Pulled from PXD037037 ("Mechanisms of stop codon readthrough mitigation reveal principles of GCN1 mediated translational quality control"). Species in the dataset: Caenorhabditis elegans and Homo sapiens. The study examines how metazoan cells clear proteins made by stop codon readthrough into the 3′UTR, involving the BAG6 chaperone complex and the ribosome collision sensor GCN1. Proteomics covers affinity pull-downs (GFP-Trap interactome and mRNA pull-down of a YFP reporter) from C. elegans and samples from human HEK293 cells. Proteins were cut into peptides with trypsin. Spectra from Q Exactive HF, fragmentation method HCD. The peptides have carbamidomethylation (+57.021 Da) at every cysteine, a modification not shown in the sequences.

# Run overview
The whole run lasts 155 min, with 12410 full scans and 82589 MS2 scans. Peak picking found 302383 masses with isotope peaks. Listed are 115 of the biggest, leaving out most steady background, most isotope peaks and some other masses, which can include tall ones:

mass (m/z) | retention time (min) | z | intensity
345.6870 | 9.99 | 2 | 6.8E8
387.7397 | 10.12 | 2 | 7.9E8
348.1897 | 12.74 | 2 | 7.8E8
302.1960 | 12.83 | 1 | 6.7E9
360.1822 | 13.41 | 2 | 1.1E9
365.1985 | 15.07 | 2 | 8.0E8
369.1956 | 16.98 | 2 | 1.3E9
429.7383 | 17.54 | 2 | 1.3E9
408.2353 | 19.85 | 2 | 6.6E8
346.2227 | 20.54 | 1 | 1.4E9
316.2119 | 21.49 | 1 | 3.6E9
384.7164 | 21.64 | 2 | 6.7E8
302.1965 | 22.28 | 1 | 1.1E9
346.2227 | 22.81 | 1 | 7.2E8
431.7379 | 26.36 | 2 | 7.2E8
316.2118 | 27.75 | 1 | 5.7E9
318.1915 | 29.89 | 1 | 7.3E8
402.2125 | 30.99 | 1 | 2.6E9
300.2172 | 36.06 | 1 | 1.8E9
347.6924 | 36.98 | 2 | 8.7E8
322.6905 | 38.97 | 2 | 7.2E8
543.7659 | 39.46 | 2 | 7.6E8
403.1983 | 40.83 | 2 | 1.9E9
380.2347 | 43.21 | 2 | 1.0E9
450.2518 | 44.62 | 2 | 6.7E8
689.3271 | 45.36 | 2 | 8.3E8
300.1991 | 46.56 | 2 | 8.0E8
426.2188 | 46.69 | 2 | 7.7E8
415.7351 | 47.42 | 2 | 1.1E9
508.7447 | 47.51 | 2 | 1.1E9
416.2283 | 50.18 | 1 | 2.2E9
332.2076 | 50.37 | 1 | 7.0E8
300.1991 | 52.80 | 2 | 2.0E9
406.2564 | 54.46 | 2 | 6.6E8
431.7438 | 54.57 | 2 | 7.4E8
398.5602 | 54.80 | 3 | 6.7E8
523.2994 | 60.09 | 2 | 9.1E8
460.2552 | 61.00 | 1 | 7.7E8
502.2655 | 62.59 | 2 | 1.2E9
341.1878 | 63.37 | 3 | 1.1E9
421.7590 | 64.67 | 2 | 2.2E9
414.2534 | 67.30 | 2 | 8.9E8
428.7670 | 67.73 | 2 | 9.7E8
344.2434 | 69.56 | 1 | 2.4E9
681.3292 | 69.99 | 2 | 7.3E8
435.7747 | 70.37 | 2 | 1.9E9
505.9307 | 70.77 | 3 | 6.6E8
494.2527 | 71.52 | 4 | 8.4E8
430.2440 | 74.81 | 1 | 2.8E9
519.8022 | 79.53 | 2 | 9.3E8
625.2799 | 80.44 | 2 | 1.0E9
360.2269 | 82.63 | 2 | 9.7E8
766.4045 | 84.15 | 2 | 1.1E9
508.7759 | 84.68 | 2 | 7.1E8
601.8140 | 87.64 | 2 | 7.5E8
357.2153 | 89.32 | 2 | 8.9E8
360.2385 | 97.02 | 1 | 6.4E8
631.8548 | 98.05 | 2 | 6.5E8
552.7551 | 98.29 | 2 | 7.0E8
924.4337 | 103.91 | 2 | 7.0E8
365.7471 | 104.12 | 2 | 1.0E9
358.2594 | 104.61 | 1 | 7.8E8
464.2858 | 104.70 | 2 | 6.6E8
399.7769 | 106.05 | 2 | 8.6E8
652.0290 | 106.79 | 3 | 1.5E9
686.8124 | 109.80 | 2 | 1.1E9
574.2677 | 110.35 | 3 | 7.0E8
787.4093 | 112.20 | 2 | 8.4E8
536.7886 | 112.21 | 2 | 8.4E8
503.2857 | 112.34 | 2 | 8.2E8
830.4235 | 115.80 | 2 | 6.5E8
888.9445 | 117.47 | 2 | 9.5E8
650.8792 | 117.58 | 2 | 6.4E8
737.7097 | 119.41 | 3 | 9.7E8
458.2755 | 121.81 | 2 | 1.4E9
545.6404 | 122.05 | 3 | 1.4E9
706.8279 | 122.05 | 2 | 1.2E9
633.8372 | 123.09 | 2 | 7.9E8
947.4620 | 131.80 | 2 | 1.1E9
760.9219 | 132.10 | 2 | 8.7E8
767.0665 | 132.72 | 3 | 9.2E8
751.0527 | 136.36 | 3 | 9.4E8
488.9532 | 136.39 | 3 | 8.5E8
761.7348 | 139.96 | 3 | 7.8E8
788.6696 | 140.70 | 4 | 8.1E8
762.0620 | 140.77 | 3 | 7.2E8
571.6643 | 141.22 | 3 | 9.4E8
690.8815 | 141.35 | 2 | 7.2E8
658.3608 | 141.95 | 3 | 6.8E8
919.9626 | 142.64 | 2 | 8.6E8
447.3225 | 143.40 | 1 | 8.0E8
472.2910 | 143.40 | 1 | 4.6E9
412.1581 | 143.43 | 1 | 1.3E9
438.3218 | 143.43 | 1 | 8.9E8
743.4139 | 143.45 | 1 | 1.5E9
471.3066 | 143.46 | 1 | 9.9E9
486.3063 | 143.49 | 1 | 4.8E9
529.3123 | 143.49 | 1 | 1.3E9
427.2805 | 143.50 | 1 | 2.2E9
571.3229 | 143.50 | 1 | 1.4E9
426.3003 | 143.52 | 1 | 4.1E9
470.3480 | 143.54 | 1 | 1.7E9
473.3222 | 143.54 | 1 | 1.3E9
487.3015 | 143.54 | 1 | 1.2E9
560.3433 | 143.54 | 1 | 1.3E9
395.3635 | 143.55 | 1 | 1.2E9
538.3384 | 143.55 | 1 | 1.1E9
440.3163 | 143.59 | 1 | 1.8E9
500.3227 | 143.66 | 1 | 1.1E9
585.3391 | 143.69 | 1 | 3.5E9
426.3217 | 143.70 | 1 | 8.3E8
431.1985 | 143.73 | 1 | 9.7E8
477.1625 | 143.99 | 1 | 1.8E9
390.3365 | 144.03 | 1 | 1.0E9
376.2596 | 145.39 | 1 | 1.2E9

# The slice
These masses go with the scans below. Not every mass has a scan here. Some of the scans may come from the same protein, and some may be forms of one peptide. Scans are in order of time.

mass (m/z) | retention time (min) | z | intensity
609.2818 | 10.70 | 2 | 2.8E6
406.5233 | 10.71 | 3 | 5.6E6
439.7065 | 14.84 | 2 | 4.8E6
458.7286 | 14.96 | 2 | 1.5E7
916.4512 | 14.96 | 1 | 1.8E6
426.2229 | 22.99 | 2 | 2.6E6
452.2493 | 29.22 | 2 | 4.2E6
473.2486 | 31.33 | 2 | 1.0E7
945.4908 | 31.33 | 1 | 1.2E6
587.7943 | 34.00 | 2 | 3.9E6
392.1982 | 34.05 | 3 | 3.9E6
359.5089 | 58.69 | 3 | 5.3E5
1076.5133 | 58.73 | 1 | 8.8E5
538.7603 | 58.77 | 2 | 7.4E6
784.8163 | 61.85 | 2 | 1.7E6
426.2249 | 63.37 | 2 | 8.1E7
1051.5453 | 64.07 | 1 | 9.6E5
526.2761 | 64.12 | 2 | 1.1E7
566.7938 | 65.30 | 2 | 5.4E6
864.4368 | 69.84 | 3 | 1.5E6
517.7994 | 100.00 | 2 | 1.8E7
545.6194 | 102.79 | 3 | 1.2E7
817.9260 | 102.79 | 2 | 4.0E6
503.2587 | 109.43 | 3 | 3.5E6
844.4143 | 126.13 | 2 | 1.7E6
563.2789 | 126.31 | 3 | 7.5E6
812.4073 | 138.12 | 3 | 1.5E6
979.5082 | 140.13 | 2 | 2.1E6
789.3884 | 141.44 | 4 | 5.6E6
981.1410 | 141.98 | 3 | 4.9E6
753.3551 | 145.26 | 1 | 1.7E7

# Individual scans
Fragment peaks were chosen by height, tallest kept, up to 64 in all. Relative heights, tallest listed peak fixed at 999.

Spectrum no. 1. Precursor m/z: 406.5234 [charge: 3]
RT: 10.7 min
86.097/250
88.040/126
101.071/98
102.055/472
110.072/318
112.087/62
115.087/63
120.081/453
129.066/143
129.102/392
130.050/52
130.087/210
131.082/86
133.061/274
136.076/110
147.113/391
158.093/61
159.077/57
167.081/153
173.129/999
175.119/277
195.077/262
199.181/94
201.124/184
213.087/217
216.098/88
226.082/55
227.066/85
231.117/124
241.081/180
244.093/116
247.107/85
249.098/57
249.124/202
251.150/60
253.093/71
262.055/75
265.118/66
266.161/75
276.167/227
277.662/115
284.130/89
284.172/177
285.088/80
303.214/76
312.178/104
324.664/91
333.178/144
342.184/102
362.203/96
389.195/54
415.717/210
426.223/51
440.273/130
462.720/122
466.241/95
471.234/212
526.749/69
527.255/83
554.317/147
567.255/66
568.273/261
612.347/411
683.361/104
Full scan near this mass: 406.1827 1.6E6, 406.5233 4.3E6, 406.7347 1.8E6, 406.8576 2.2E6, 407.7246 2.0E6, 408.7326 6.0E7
Peptide matches:
1) EEEFENHRK (99%)
Identified fragments:
* 102.055 = a1
* 110.072 = imm(H)
* 112.087 = imm(R-NH3)
* 120.081 = imm(F)
* 129.102 = y1-H2O
* 130.087 = y1-NH3
* 147.113 = y1
* 241.081 = b2-H2O
* 277.662 = y4²⁺
* 303.214 = y2
* 333.178 = y5-H2O²⁺
* 342.184 = y5²⁺
* 415.717 = y6²⁺
* 440.273 = y3
* 471.234 = y7-H2O²⁺
* 554.317 = y4
* 683.361 = y5

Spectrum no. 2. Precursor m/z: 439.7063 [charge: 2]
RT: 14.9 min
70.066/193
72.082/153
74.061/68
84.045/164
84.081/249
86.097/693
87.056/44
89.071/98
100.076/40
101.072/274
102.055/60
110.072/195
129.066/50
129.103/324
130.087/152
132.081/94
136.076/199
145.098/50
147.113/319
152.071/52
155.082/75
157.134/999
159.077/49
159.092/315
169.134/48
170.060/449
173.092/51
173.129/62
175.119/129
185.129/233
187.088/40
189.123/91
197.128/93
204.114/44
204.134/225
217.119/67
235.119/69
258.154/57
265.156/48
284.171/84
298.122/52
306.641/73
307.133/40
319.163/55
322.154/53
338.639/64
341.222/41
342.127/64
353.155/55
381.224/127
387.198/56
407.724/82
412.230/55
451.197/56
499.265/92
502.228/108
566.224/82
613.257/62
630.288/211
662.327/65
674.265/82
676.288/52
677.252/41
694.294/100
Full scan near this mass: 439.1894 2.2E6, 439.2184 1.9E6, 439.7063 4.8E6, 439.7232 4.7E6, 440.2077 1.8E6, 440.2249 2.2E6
Peptide matches:
1) ALQDEM(ox)R (85%)
Identified fragments:
* 84.045 = imm(E-H2O)
* 86.097 = imm(L/I)
* 101.072 = imm(Q)
* 102.055 = imm(E)
* 157.134 = a2
* 175.119 = y1
* 185.129 = b2
* 258.154 = y2-CH4SO
* 322.154 = y2
* 338.639 = y5-H2O²⁺
* 387.198 = y3-CH4SO
* 451.197 = y3
* 502.228 = y4-CH4SO
* 566.224 = y4
* 630.288 = y5-CH4SO
* 677.252 = y5-NH3

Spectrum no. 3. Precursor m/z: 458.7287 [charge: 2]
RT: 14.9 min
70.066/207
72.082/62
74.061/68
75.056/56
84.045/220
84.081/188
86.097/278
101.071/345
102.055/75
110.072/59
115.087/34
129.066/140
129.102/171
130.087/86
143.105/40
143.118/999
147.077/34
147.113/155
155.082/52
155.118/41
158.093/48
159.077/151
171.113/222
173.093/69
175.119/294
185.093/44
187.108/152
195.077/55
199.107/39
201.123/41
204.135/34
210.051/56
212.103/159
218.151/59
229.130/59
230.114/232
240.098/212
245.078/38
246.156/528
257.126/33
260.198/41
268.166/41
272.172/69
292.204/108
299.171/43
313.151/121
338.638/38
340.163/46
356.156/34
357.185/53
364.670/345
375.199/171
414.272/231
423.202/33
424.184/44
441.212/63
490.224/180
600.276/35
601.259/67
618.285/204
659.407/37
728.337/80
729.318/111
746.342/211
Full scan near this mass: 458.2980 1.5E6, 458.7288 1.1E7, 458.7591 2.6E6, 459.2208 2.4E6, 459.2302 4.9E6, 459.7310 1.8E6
Peptide matches:
1) GIQQDEAR (99%)
Identified fragments:
* 84.045 = imm(E-H2O)
* 86.097 = imm(L/I)
* 101.071 = imm(Q)
* 102.055 = imm(E)
* 143.118 = a2
* 158.093 = y1-NH3
* 171.113 = b2
* 175.119 = y1
* 229.130 = y2-NH3
* 245.078 = int(DE)
* 246.156 = y2
* 257.126 = int(QQ)
* 299.171 = b3
* 357.185 = y3-H2O
* 364.670 = y6-H2O²⁺
* 375.199 = y3
* 490.224 = y4
* 600.276 = y5-H2O
* 601.259 = y5-NH3
* 618.285 = y5
* 728.337 = y6-H2O
* 729.318 = y6-NH3
* 746.342 = y6

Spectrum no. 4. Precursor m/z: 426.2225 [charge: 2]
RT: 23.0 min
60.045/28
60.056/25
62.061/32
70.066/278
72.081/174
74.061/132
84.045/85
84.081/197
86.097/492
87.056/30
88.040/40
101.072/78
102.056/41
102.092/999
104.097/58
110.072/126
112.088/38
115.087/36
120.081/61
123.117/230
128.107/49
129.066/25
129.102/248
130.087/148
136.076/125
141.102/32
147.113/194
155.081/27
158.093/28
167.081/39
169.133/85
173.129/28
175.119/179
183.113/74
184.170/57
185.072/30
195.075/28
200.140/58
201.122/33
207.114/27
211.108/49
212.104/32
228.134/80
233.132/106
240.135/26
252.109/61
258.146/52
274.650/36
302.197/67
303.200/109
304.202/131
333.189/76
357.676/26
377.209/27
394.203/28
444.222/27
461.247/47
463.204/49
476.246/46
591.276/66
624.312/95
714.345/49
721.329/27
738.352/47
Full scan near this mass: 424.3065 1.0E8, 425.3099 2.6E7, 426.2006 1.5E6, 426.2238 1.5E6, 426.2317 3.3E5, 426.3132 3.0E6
Peptide matches:
1) LNYQGTR (90%)
Identified fragments:
* 74.061 = imm(T)
* 84.045 = imm(Q-NH3)
* 86.097 = imm(L/I)
* 87.056 = imm(N)
* 101.072 = imm(Q)
* 112.088 = imm(R-NH3)
* 136.076 = imm(Y)
* 158.093 = y1-NH3
* 175.119 = y1
* 200.140 = a2
* 211.108 = b2-NH3
* 228.134 = b2
* 333.189 = y3
* 444.222 = y4-NH3
* 461.247 = y4
* 624.312 = y5
* 721.329 = y6-NH3
* 738.352 = y6

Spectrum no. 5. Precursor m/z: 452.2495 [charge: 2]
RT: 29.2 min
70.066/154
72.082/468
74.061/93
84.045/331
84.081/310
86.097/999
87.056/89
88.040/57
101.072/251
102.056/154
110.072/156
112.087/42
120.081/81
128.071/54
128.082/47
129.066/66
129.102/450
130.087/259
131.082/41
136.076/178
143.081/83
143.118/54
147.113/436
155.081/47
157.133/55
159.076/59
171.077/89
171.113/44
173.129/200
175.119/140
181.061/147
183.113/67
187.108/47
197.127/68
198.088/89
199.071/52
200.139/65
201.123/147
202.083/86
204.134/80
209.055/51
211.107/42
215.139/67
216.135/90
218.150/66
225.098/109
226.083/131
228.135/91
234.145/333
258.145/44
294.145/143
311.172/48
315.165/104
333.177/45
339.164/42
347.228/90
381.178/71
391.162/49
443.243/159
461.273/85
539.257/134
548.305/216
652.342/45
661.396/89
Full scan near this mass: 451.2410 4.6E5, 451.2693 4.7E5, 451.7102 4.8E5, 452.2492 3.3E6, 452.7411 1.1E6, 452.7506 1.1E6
Peptide matches:
1) QNLSNLSK (99%)
Identified fragments:
* 84.045 = imm(Q-NH3)
* 84.081 = imm(K-NH3)
* 86.097 = imm(L/I)
* 87.056 = imm(N)
* 101.072 = a1
* 129.102 = y1-H2O
* 130.087 = y1-NH3
* 147.113 = y1
* 216.135 = y2-H2O
* 225.098 = b2-H2O
* 226.083 = b2-NH3
* 234.145 = y2
* 315.165 = int(NLS)
* 339.164 = b3-NH3
* 347.228 = y3
* 443.243 = prec-H2O²⁺
* 461.273 = y4
* 539.257 = b5-H2O
* 548.305 = y5
* 652.342 = b6-H2O

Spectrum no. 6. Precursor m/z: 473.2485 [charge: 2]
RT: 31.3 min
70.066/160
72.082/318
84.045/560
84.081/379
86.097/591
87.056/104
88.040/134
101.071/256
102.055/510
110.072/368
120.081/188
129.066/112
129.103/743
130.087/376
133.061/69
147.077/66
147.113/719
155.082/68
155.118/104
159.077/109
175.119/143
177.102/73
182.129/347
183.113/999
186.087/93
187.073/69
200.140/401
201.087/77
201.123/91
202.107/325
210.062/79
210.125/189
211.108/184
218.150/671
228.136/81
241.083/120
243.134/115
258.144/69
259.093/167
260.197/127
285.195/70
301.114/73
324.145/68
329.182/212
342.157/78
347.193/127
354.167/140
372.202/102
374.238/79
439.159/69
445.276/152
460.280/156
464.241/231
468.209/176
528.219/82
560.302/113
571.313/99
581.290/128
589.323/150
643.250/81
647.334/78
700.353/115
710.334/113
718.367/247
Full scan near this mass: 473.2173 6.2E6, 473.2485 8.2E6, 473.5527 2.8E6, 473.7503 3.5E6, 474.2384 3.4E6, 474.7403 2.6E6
Peptide matches:
1) QVEELEAK (99%)
Identified fragments:
* 72.082 = imm(V)
* 84.045 = imm(E-H2O)
* 84.081 = imm(K-NH3)
* 86.097 = imm(L/I)
* 101.071 = a1
* 102.055 = imm(E)
* 129.103 = y1-H2O
* 130.087 = y1-NH3
* 147.113 = y1
* 200.140 = a2
* 201.087 = int(EA)
* 201.123 = y2-NH3
* 210.125 = b2-H2O
* 211.108 = b2-NH3
* 218.150 = y2
* 228.136 = b2
* 241.083 = int(EE-H2O)
* 243.134 = int(EL)
* 259.093 = int(EE)
* 329.182 = a3
* 347.193 = y3
* 460.280 = y4
* 464.241 = prec-H2O²⁺
* 468.209 = b4-H2O
* 571.313 = y5-H2O
* 589.323 = y5
* 700.353 = y6-H2O
* 710.334 = b6-H2O
* 718.367 = y6

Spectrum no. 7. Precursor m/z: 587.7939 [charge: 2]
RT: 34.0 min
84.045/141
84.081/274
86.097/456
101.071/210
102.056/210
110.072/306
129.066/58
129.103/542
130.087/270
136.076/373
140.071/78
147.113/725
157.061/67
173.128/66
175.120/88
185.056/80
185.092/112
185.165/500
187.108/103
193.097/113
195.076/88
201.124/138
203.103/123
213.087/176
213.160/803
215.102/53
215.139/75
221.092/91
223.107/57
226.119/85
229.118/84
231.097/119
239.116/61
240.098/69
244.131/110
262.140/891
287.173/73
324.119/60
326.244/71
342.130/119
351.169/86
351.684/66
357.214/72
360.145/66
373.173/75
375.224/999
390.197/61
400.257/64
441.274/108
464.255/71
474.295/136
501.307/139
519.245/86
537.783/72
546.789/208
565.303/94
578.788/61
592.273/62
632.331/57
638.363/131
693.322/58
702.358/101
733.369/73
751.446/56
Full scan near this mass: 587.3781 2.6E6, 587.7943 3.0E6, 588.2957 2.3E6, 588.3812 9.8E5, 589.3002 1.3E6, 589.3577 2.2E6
Peptide matches:
1) ETELHTLGM(ox)K (99%)
Identified fragments:
* 84.045 = imm(E-H2O)
* 84.081 = imm(K-NH3)
* 86.097 = imm(L/I)
* 102.056 = a1
* 110.072 = imm(H)
* 129.103 = y1-H2O
* 130.087 = y1-NH3
* 147.113 = y1
* 203.103 = a2
* 213.087 = b2-H2O
* 231.097 = b2
* 287.173 = y3-CH4SO
* 342.130 = b3-H2O
* 351.169 = y3
* 351.684 = y6²⁺
* 360.145 = b3
* 400.257 = y4-CH4SO
* 464.255 = y4
* 501.307 = y5-CH4SO
* 565.303 = y5
* 578.788 = prec-H2O²⁺
* 592.273 = b5-H2O
* 638.363 = y6-CH4SO
* 693.322 = b6-H2O
* 702.358 = y6
* 751.446 = y7-CH4SO

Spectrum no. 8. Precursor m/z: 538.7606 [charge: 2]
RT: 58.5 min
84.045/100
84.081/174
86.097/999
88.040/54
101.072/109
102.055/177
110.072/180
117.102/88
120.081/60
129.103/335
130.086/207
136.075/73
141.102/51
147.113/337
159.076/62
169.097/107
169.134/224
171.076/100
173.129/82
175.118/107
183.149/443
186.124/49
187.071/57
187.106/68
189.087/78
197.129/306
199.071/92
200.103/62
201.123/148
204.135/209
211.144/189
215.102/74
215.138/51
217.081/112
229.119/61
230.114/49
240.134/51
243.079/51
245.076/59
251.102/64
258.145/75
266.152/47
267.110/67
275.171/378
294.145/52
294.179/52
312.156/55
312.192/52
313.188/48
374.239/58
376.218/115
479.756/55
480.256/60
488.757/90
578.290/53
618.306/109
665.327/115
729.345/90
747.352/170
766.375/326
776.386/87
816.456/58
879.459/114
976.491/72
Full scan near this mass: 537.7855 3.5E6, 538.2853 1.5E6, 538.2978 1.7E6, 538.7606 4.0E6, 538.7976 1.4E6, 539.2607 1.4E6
Peptide matches:
1) ESIEDEVAGK (99%)
Identified fragments:
* 84.045 = imm(E-H2O)
* 84.081 = imm(K-NH3)
* 86.097 = imm(L/I)
* 88.040 = imm(D)
* 102.055 = a1
* 129.103 = y1-H2O
* 130.086 = y1-NH3
* 147.113 = y1
* 186.124 = y2-H2O
* 187.106 = y2-NH3
* 189.087 = a2
* 199.071 = b2-H2O
* 204.135 = y2
* 217.081 = b2
* 258.145 = y3-NH3
* 275.171 = y3
* 312.156 = b3-H2O
* 374.239 = y4
* 618.306 = y6
* 729.345 = y7-H2O
* 747.352 = y7

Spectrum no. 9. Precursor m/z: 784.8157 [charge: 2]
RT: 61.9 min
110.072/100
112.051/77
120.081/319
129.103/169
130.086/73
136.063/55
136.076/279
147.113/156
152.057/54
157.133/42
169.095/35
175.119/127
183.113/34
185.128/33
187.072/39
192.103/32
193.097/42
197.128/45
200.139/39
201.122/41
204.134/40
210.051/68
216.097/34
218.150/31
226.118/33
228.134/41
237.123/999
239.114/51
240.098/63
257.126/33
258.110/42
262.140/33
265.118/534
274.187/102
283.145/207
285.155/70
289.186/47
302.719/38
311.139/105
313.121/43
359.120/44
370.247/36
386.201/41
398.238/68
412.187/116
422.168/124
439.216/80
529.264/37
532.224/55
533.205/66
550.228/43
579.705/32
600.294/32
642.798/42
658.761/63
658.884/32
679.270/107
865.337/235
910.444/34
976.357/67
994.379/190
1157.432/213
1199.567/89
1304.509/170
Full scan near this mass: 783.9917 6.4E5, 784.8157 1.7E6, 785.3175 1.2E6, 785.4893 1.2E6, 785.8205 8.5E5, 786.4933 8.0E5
Peptide matches:
1) TYFYEGEEQCDK (99%)
Identified fragments:
* 120.081 = imm(F)
* 129.103 = y1-H2O
* 130.086 = y1-NH3
* 136.076 = imm(Y)
* 147.113 = y1
* 187.072 = int(EG)
* 237.123 = a2
* 240.098 = int(EQ-H2O)
* 258.110 = int(EQ)
* 262.140 = y2
* 265.118 = b2
* 283.145 = int(YF-CO)
* 311.139 = int(YF)
* 412.187 = b3
* 422.168 = y3
* 532.224 = y4-H2O
* 533.205 = y4-NH3
* 550.228 = y4
* 679.270 = y5
* 865.337 = y7
* 994.379 = y8
* 1157.432 = y9
* 1304.509 = y10

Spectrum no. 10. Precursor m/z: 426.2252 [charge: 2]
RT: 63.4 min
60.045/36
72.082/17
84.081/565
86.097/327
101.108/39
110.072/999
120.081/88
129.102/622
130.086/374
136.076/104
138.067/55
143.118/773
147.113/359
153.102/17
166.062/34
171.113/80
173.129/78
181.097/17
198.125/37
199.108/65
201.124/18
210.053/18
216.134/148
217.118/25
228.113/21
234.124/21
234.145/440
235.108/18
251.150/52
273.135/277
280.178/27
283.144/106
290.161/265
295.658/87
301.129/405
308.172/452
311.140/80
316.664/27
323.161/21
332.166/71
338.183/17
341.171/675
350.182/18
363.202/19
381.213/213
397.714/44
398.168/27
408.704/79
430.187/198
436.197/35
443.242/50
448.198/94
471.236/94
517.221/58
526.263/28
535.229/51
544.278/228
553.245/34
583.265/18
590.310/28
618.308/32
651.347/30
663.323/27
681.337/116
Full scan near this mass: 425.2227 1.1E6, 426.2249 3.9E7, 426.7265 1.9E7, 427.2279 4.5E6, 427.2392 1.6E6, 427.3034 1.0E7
Peptide matches: unidentified

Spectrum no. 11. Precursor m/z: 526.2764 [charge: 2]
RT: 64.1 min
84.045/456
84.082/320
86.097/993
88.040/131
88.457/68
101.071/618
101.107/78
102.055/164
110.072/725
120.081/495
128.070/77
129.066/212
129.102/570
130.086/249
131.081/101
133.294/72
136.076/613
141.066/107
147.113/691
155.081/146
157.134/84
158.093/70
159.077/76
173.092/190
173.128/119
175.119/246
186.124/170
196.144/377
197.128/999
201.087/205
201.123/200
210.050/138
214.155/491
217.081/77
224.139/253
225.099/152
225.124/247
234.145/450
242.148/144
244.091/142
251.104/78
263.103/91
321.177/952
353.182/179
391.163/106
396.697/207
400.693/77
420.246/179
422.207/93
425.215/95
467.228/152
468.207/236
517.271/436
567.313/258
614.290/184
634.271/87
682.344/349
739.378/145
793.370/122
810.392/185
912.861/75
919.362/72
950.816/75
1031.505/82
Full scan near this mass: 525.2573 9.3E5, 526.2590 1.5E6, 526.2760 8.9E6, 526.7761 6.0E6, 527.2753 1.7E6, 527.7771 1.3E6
Peptide matches:
1) QLQDFVSSK (99%)
Identified fragments:
* 84.045 = imm(Q-NH3)
* 84.082 = imm(K-NH3)
* 86.097 = imm(L/I)
* 88.040 = imm(D)
* 101.071 = a1
* 101.107 = imm(K)
* 120.081 = imm(F)
* 129.102 = y1-H2O
* 130.086 = y1-NH3
* 147.113 = y1
* 214.155 = a2
* 224.139 = b2-H2O
* 225.124 = b2-NH3
* 234.145 = y2
* 242.148 = b2
* 244.091 = int(QD)
* 263.103 = int(DF)
* 321.177 = y3
* 353.182 = b3-NH3
* 391.163 = int(QDF)
* 396.697 = y7-H2O²⁺
* 420.246 = y4
* 467.228 = b4-H2O
* 468.207 = b4-NH3
* 517.271 = prec-H2O²⁺
* 567.313 = y5
* 614.290 = b5-H2O
* 682.344 = y6
* 793.370 = y7-NH3
* 810.392 = y7

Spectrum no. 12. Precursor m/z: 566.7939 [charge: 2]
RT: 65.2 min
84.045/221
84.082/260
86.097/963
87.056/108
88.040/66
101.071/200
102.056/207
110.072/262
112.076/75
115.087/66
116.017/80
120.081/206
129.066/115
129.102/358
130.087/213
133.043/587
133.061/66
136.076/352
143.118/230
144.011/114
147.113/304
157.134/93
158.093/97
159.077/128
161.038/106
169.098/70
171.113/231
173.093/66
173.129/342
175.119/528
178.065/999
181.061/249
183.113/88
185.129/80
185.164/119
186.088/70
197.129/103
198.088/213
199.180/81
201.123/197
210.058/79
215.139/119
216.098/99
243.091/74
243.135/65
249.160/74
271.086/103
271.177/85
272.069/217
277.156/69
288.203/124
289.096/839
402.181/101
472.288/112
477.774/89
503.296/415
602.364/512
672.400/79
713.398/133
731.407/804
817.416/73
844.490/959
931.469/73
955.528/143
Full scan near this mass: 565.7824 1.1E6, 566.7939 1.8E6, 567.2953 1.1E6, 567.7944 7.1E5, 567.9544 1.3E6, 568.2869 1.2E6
Peptide matches:
1) CQIEVSQIR (99%)
Identified fragments:
* 84.045 = imm(E-H2O)
* 86.097 = imm(L/I)
* 101.071 = imm(Q)
* 102.056 = imm(E)
* 133.043 = a1
* 158.093 = y1-NH3
* 175.119 = y1
* 198.088 = int(SQ-H2O)
* 215.139 = int(IE-CO)
* 216.098 = int(SQ)
* 243.135 = int(IE)
* 271.086 = b2-H2O
* 271.177 = y2-NH3
* 272.069 = b2-NH3
* 288.203 = y2
* 289.096 = b2
* 402.181 = b3
* 477.774 = y8-H2O²⁺
* 503.296 = y4
* 602.364 = y5
* 713.398 = y6-H2O
* 731.407 = y6
* 844.490 = y7
* 955.528 = y8-NH3

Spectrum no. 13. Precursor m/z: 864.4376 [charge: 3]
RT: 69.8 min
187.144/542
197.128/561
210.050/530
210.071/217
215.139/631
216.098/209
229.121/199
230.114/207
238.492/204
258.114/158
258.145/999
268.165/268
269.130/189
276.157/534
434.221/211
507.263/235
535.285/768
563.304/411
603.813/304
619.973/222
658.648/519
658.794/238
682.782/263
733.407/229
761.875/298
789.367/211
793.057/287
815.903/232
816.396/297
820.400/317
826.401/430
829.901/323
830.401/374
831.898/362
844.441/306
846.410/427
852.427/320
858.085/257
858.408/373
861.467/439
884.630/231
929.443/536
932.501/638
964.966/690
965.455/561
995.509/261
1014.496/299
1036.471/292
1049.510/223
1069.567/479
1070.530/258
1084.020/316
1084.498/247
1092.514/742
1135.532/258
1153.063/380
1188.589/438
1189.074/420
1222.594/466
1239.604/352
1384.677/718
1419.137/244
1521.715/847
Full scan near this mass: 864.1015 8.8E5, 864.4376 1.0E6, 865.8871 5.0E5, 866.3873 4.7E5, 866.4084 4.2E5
Peptide matches:
1) LTAEADANRLEAEHHAQAVSSLEK picked at isotope +1 (99%)
Identified fragments:
* 187.144 = a2
* 197.128 = b2-H2O
* 215.139 = b2
* 258.145 = y2-H2O
* 268.165 = b3-H2O
* 276.157 = y2
* 535.285 = y10²⁺
* 563.304 = y5
* 603.813 = y11²⁺
* 733.407 = y7
* 815.903 = y15-H2O²⁺
* 816.396 = y15-NH3²⁺
* 826.401 = y23³⁺
* 829.901 = b15²⁺
* 830.401 = b15²⁺ 13C
* 844.441 = y8-NH3
* 858.085 = prec-H2O³⁺
* 861.467 = y8
* 929.443 = b17²⁺
* 932.501 = y9
* 964.966 = b18²⁺
* 995.509 = y18²⁺
* 1014.496 = b19²⁺
* 1049.510 = b20-NH3²⁺
* 1069.567 = y10
* 1092.514 = b21-H2O²⁺
* 1153.063 = y21²⁺
* 1188.589 = y22²⁺
* 1222.594 = b23²⁺
* 1384.677 = b13
* 1521.715 = b14

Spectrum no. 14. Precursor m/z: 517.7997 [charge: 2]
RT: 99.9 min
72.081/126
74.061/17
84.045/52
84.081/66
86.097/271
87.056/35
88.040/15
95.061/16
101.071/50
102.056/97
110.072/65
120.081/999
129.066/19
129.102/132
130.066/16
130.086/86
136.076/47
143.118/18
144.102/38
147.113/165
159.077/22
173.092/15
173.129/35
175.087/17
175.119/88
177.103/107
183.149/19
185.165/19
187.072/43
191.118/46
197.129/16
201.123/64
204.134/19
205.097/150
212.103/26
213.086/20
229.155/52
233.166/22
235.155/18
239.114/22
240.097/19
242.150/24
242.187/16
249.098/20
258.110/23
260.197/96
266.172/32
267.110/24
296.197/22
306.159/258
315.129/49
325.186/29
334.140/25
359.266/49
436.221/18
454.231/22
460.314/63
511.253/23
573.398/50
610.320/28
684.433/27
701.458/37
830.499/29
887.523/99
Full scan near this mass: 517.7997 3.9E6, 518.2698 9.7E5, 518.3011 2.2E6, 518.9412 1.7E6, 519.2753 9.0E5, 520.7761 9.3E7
Peptide matches:
1) FGEQLTVLK (99%)
Identified fragments:
* 72.081 = imm(V)
* 74.061 = imm(T)
* 84.045 = imm(E-H2O)
* 84.081 = imm(K-NH3)
* 86.097 = imm(L/I)
* 101.071 = imm(Q)
* 102.056 = imm(E)
* 120.081 = imm(F)
* 129.102 = y1-H2O
* 130.086 = y1-NH3
* 147.113 = y1
* 159.077 = int(GE-CO)
* 173.129 = int(TV-CO)
* 177.103 = a2
* 187.072 = int(GE)
* 201.123 = int(TV)
* 205.097 = b2
* 240.097 = int(EQ-H2O)
* 242.150 = int(QL)
* 242.187 = y2-H2O
* 258.110 = int(EQ)
* 260.197 = y2
* 315.129 = int(GEQ)
* 334.140 = b3
* 359.266 = y3
* 460.314 = y4
* 573.398 = y5
* 684.433 = y6-NH3
* 701.458 = y6
* 830.499 = y7
* 887.523 = y8

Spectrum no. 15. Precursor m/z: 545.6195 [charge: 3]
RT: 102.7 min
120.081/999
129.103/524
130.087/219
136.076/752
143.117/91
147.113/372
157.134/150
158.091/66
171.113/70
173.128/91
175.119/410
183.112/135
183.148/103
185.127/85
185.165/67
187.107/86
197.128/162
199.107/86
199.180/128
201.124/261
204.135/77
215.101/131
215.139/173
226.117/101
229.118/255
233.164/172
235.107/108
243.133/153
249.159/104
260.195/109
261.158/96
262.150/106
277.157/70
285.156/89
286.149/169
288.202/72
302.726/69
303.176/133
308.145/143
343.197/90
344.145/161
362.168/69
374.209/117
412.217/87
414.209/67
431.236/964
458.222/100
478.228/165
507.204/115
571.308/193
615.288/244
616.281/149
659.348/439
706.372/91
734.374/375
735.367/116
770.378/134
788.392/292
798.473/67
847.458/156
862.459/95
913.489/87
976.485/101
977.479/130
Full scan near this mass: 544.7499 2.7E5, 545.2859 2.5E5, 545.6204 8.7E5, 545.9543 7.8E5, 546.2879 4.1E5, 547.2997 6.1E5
Peptide matches:
1) KVDDLYLELDGAQR (99%)
Identified fragments:
* 136.076 = imm(Y)
* 158.091 = y1-NH3
* 175.119 = y1
* 277.157 = b5-H2O²⁺
* 286.149 = y2-NH3
* 303.176 = y2
* 343.197 = b3
* 344.145 = int(DDL)
* 374.209 = y3
* 414.209 = y4-NH3
* 431.236 = y4
* 458.222 = b4
* 571.308 = b5
* 659.348 = y6
* 706.372 = a6
* 734.374 = b6
* 770.378 = y7-H2O
* 788.392 = y7
* 847.458 = b7
* 976.485 = b8

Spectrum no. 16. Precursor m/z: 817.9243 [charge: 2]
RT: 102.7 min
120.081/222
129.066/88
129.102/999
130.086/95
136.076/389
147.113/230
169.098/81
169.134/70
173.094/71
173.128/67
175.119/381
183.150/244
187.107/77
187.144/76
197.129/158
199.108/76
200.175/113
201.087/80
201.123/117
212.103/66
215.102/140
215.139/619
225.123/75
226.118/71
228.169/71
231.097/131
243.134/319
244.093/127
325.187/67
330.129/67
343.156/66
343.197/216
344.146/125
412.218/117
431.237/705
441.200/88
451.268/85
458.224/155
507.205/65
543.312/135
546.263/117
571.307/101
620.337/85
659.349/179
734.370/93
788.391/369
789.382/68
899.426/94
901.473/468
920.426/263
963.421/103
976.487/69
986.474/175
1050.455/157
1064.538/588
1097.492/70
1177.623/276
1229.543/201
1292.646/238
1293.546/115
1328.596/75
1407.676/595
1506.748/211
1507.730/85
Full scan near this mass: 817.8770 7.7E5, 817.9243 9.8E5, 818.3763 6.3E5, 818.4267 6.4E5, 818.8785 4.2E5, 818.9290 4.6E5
The same neutral mass as scan 15, at another charge and at about the same time. The peaks in common include scan 15's b4, b5, b6, b8, y1, y4, y6 and y7.
Peptide matches:
1) KVDDLYLELDGAQR (99%)
Identified fragments:
* 129.066 = int(GA)
* 136.076 = imm(Y)
* 175.119 = y1
* 187.107 = int(VD-CO)
* 200.175 = a2
* 215.102 = int(VD)
* 215.139 = int(LE-CO)
* 225.123 = int(LE-H2O)
* 228.169 = b2
* 243.134 = int(LE)
* 244.093 = int(DGA)
* 325.187 = b3-H2O
* 330.129 = int(VDD)
* 343.197 = b3
* 344.146 = int(DDL)
* 431.237 = y4
* 441.200 = b4-NH3
* 458.224 = b4
* 507.205 = int(DDLY)
* 543.312 = a5
* 546.263 = y5
* 571.307 = b5
* 659.349 = y6
* 734.370 = b6
* 788.391 = y7
* 901.473 = y8
* 976.487 = b8
* 1064.538 = y9
* 1177.623 = y10
* 1292.646 = y11
* 1407.676 = y12
* 1506.748 = y13

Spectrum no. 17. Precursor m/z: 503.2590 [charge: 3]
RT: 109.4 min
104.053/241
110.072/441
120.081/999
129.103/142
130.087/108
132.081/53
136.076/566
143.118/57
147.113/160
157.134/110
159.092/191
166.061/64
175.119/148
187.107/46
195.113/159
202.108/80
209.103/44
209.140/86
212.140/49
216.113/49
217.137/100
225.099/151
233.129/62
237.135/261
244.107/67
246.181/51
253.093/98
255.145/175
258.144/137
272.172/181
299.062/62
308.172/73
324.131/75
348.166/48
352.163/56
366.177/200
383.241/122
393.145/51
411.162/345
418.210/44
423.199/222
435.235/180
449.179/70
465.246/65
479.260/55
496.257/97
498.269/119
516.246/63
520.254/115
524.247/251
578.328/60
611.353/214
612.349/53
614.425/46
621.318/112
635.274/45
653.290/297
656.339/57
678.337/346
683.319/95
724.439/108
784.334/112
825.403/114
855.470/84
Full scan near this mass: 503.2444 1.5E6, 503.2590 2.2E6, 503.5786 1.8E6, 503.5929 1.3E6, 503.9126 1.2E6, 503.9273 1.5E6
Peptide matches:
1) HSADIEMILDHVK (99%)
Identified fragments:
* 104.053 = imm(M)
* 110.072 = imm(H)
* 129.103 = y1-H2O
* 130.087 = y1-NH3
* 147.113 = y1
* 225.099 = b2
* 246.181 = y2
* 352.163 = int(DHV)
* 366.177 = int(LDH)
* 383.241 = y3
* 411.162 = b4
* 465.246 = int(LDHV)
* 479.260 = int(ILDH)
* 498.269 = y4
* 524.247 = b5
* 611.353 = y5
* 635.274 = b6-H2O
* 653.290 = b6
* 724.439 = y6
* 784.334 = b7
* 855.470 = y7
Likely co-fragmented peptide: VHADPYFGWYPR/3 at m/z 503.24, with y1 175.119, b2 237.135, y2 272.172, b3 308.172, b4 423.199, y3 435.235, b5 520.254, y4 621.318, y5 678.337, b6 683.319, y6 825.403

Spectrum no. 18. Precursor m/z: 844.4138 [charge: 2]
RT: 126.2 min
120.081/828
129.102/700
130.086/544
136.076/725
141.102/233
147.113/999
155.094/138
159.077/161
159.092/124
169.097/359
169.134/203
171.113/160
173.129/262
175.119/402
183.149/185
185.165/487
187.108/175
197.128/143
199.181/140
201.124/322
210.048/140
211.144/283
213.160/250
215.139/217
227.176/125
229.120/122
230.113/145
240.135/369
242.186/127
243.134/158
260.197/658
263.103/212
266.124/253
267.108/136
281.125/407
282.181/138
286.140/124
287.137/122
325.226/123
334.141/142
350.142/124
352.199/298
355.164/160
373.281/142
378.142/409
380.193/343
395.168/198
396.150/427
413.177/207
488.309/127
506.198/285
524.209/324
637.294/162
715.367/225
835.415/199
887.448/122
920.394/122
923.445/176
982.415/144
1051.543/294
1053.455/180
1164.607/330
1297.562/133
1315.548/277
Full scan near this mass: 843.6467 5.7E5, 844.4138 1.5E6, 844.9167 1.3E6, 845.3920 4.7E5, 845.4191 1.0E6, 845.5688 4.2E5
Peptide matches:
1) EEHQLTDEAFDILK (99%)
Identified fragments:
* 120.081 = imm(F)
* 129.102 = y1-H2O
* 130.086 = y1-NH3
* 147.113 = y1
* 242.186 = y2-H2O
* 260.197 = y2
* 334.141 = int(AFD)
* 373.281 = y3
* 378.142 = b3-H2O
* 395.168 = int(EHQ)
* 396.150 = b3
* 488.309 = y4
* 506.198 = b4-H2O
* 524.209 = b4
* 637.294 = b5
* 715.367 = y12²⁺
* 835.415 = prec-H2O²⁺
* 982.415 = b8
* 1051.543 = y9
* 1053.455 = b9
* 1164.607 = y10
* 1315.548 = b11

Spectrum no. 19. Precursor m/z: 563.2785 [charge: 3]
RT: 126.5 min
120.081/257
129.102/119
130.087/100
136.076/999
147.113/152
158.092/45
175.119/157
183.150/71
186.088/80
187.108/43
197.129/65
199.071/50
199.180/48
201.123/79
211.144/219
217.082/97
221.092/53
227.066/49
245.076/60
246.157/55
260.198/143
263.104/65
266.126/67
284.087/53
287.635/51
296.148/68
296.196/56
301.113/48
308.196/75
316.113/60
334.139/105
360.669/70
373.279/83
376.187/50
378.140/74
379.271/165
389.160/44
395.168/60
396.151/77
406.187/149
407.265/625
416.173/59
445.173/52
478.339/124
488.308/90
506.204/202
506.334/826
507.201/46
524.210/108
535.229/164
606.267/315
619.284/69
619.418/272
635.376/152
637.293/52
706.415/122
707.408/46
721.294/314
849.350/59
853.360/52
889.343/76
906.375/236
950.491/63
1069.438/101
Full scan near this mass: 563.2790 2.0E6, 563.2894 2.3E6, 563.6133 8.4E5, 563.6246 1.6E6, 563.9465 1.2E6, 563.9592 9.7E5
Same neutral mass as scan 18, at another charge and at about the same time. The peaks in common include that scan's b3, b4, b5, y1, y2, y3 and y4.
Peptide matches:
1) EEHQLTDEAFDILK (99%)
Identified fragments:
* 120.081 = imm(F)
* 129.102 = y1-H2O
* 130.087 = y1-NH3
* 147.113 = y1
* 260.198 = y2
* 316.113 = int(DEA)
* 334.139 = int(AFD)
* 360.669 = b6-H2O²⁺
* 373.279 = y3
* 376.187 = int(FDI)
* 378.140 = b3-H2O
* 395.168 = int(EHQ)
* 396.151 = b3
* 488.308 = y4
* 506.204 = b4-H2O
* 524.210 = b4
* 619.284 = b5-H2O
* 635.376 = y5
* 637.293 = b5
* 706.415 = y6
* 853.360 = b7
* 950.491 = y8

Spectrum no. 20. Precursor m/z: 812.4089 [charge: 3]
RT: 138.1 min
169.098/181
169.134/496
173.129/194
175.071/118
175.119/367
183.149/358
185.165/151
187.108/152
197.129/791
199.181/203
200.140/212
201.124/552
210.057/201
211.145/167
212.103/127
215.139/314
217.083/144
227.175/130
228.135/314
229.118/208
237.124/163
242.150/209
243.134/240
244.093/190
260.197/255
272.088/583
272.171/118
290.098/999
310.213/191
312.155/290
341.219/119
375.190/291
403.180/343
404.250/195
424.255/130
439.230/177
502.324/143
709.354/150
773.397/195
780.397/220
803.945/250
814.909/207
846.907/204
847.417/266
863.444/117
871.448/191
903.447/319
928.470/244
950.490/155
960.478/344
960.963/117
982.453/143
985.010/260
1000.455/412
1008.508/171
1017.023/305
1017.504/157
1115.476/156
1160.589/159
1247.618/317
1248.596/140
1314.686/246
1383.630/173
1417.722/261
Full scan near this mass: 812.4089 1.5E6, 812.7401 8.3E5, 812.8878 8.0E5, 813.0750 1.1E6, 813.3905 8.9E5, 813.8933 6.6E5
Peptide matches:
1) SSDILNIM(ox)QGISEEERDELLK (99%)
Identified fragments:
* 175.071 = b2
* 260.197 = y2
* 272.088 = b3-H2O
* 290.098 = b3
* 341.219 = int(ILN)
* 375.190 = a4
* 403.180 = b4
* 502.324 = y4
* 709.354 = y12²⁺
* 773.397 = y13²⁺
* 814.909 = y14-CH4SO²⁺
* 846.907 = y14²⁺
* 871.448 = y15-CH4SO²⁺
* 903.447 = y15²⁺
* 928.470 = y16-CH4SO²⁺
* 960.478 = y16²⁺
* 985.010 = y17-CH4SO²⁺
* 1008.508 = y17-NH3²⁺
* 1017.023 = y17²⁺
* 1160.589 = y9
* 1247.618 = y10
* 1417.722 = y12

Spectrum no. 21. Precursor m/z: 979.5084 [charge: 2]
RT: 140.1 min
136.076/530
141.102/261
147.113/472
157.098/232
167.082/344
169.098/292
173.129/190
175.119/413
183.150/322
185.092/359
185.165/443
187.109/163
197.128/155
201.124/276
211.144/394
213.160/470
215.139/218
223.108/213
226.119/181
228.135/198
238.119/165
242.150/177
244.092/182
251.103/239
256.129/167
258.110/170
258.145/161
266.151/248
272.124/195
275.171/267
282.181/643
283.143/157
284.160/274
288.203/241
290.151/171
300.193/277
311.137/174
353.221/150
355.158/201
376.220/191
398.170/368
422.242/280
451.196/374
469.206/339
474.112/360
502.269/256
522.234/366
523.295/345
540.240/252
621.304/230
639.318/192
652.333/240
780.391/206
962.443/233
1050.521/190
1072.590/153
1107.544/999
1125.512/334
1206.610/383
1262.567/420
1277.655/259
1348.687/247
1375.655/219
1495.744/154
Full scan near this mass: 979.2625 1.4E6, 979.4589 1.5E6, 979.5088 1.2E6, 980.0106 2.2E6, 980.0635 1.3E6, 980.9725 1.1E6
Peptide matches:
1) VISYFAAVGAAQQETFGAK (99%)
Identified fragments:
* 136.076 = imm(Y)
* 147.113 = y1
* 157.098 = int(VG)
* 185.165 = a2
* 201.124 = y2-NH3
* 213.160 = b2
* 223.108 = int(SY-CO)
* 228.135 = int(AVG)
* 242.150 = int(AAV)
* 251.103 = int(SY)
* 258.110 = int(QE)
* 258.145 = y3-NH3
* 275.171 = y3
* 282.181 = b3-H2O
* 283.143 = int(YF-CO)
* 290.151 = int(FAA)
* 300.193 = b3
* 311.137 = int(YF)
* 398.170 = int(SYF)
* 422.242 = y4
* 469.206 = int(SYFA)
* 523.295 = y5
* 639.318 = y13²⁺
* 652.333 = y6
* 780.391 = y7
* 1050.521 = y10
* 1107.544 = y11
* 1206.610 = y12
* 1277.655 = y13
* 1348.687 = y14
* 1495.744 = y15

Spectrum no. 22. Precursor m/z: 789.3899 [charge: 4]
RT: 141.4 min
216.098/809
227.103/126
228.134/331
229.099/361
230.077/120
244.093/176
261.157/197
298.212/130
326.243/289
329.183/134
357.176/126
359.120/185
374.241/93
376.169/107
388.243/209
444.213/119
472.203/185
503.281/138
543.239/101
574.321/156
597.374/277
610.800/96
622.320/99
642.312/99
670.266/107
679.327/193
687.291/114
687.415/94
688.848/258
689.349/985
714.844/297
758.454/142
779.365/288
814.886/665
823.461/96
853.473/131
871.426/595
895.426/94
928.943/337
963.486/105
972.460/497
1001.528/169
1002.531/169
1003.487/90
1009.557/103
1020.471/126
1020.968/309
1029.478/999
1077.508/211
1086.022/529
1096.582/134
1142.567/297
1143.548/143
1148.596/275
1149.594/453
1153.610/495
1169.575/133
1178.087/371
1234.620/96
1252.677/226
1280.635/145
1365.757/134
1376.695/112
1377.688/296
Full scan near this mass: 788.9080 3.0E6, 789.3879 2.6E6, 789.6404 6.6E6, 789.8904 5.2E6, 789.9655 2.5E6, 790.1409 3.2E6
Peptide matches:
1) SQLDNEIALLNSDIAEAHTELSASEDRGR (99%)
Identified fragments:
* 216.098 = b2
* 228.134 = int(LN)
* 230.077 = int(DN)
* 244.093 = int(NE)
* 298.212 = int(IAL)
* 329.183 = b3
* 357.176 = int(QLD)
* 359.120 = int(DNE)
* 388.243 = y3
* 444.213 = b4
* 472.203 = int(LDNE)
* 610.800 = y11²⁺
* 670.266 = b6-NH3
* 679.327 = y12²⁺
* 687.291 = b6
* 714.844 = y13²⁺
* 779.365 = y14²⁺
* 814.886 = y15²⁺
* 871.426 = b8
* 928.943 = y17²⁺
* 972.460 = y18²⁺
* 1020.471 = y19-H2O²⁺
* 1020.968 = y19-NH3²⁺
* 1029.478 = y19²⁺
* 1077.508 = y20-NH3²⁺
* 1086.022 = y20²⁺
* 1142.567 = y21²⁺
* 1169.575 = y22-NH3²⁺
* 1178.087 = y22²⁺
* 1234.620 = y23²⁺
* 1280.635 = b12-H2O
Likely co-fragmented peptide: IVLVGSGVTLYESLK/2 at m/z 789.46, with b3 326.243, y7 853.473, y9 1009.557, y11 1153.610, y12 1252.677, y13 1365.757

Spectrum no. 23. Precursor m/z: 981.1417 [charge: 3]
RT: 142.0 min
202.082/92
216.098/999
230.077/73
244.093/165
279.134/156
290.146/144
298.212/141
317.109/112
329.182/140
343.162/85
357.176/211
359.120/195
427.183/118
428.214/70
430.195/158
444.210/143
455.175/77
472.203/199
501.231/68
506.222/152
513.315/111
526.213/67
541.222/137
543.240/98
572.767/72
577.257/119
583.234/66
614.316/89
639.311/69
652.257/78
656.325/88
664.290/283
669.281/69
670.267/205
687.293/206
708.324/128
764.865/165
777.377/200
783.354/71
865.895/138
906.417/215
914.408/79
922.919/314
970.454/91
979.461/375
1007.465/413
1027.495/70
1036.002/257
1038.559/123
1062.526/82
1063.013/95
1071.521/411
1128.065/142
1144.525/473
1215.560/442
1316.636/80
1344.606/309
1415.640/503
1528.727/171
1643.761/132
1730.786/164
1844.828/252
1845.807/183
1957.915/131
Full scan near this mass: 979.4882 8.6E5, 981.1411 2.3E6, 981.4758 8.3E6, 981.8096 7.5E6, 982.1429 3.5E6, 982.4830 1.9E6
Compared with scan 22, the neutral mass is about 213.13 Da lighter. Recurring here: scan 22's b2, b3, b4 and b6. Moved by the same mass, divided by the ion's charge: scan 22's y12²⁺ to 572.767 (y10²⁺ here), y15²⁺ to 708.324 (y13²⁺ here), y18²⁺ to 865.895 (y16²⁺ here), y19²⁺ to 922.919 (y17²⁺ here), y20²⁺ to 979.461 (y18²⁺ here).
Peptide matches:
1) SQLDNEIALLNSDIAEAHTELSASEDR (99%)
Identified fragments:
* 202.082 = int(NS)
* 216.098 = b2
* 230.077 = int(DN)
* 244.093 = int(NE)
* 290.146 = y2
* 298.212 = int(IAL)
* 317.109 = int(NSD)
* 329.182 = b3
* 343.162 = int(LDN)
* 357.176 = int(QLD)
* 359.120 = int(DNE)
* 427.183 = b4-NH3
* 428.214 = int(NEIA)
* 430.195 = int(LNSD)
* 444.210 = b4
* 472.203 = int(LDNE)
* 506.222 = y4
* 541.222 = b5-NH3
* 572.767 = y10²⁺
* 577.257 = y5
* 664.290 = y6
* 669.281 = b6-H2O
* 670.267 = b6-NH3
* 687.293 = b6
* 708.324 = y13²⁺
* 764.865 = y14²⁺
* 777.377 = y7
* 783.354 = b7-NH3
* 865.895 = y16²⁺
* 906.417 = y8
* 914.408 = y17-NH3²⁺
* 922.919 = y17²⁺
* 970.454 = y18-H2O²⁺
* 979.461 = y18²⁺
* 1007.465 = y9
* 1027.495 = y19-NH3²⁺
* 1036.002 = y19²⁺
* 1063.013 = y20-NH3²⁺
* 1071.521 = y20²⁺
* 1128.065 = y21²⁺
* 1144.525 = y10
* 1215.560 = y11
* 1344.606 = y12
* 1415.640 = y13
* 1528.727 = y14
* 1643.761 = y15
* 1730.786 = y16
* 1844.828 = y17
* 1957.915 = y18

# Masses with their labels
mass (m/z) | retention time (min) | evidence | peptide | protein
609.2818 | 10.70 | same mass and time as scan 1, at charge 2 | EEEFENHRK | myo-2
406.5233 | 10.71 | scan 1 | EEEFENHRK | myo-2
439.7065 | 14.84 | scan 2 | ALQDEM(ox)R | myo-2
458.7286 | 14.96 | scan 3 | GIQQDEAR | myo-2
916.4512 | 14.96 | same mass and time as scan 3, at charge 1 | GIQQDEAR | myo-2
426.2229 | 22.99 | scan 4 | LNYQGTR | nra-2
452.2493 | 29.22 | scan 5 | QNLSNLSK | myo-2
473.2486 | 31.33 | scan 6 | QVEELEAK | myo-2
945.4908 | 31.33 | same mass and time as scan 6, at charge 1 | QVEELEAK | myo-2
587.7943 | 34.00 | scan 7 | ETELHTLGM(ox)K | myo-2
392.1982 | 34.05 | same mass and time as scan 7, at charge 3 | ETELHTLGM(ox)K | myo-2
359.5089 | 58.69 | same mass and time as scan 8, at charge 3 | ESIEDEVAGK | myo-2
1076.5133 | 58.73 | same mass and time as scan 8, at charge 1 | ESIEDEVAGK | myo-2
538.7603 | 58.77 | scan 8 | ESIEDEVAGK | myo-2
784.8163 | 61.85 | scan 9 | TYFYEGEEQCDK | prdh-1
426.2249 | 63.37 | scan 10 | unlabelled | -
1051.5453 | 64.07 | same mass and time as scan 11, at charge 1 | QLQDFVSSK | myo-2
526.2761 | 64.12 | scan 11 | QLQDFVSSK | myo-2
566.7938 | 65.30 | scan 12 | CQIEVSQIR | myo-2
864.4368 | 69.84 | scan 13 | LTAEADANRLEAEHHAQAVSSLEK picked at isotope +1 | myo-2
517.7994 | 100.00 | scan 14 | FGEQLTVLK | myo-2
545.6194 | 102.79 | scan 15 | KVDDLYLELDGAQR | myo-2
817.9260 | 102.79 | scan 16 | KVDDLYLELDGAQR | myo-2
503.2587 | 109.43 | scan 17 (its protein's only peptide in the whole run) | HSADIEMILDHVK | mec-5 (rests on one peptide)
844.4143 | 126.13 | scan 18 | EEHQLTDEAFDILK | myo-2
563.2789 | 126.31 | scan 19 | EEHQLTDEAFDILK | myo-2
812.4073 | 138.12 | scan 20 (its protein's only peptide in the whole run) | SSDILNIM(ox)QGISEEERDELLK | acl-5 (rests on one peptide)
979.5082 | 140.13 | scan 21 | VISYFAAVGAAQQETFGAK | myo-2
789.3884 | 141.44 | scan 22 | SQLDNEIALLNSDIAEAHTELSASEDRGR | myo-2
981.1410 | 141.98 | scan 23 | SQLDNEIALLNSDIAEAHTELSASEDR | myo-2
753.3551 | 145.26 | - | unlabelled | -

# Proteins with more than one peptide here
- Scans 1, 2, 3, 5, 6, 7, 8, 11, 12, 13, 14, 15, 16, 18, 19, 21, 22 and 23: 16 peptides of Myosin-2 (myo-2, P12845). These scans cover residues 187-205, 331-344, 993-999, 1100-1109, 1123-1130, 1201-1209, 1285-1293, 1306-1313, 1343-1350, 1361-1370, 1437-1460, 1475-1488, 1577-1585, 1596-1604 and 1744-1772 of its 1947 residues.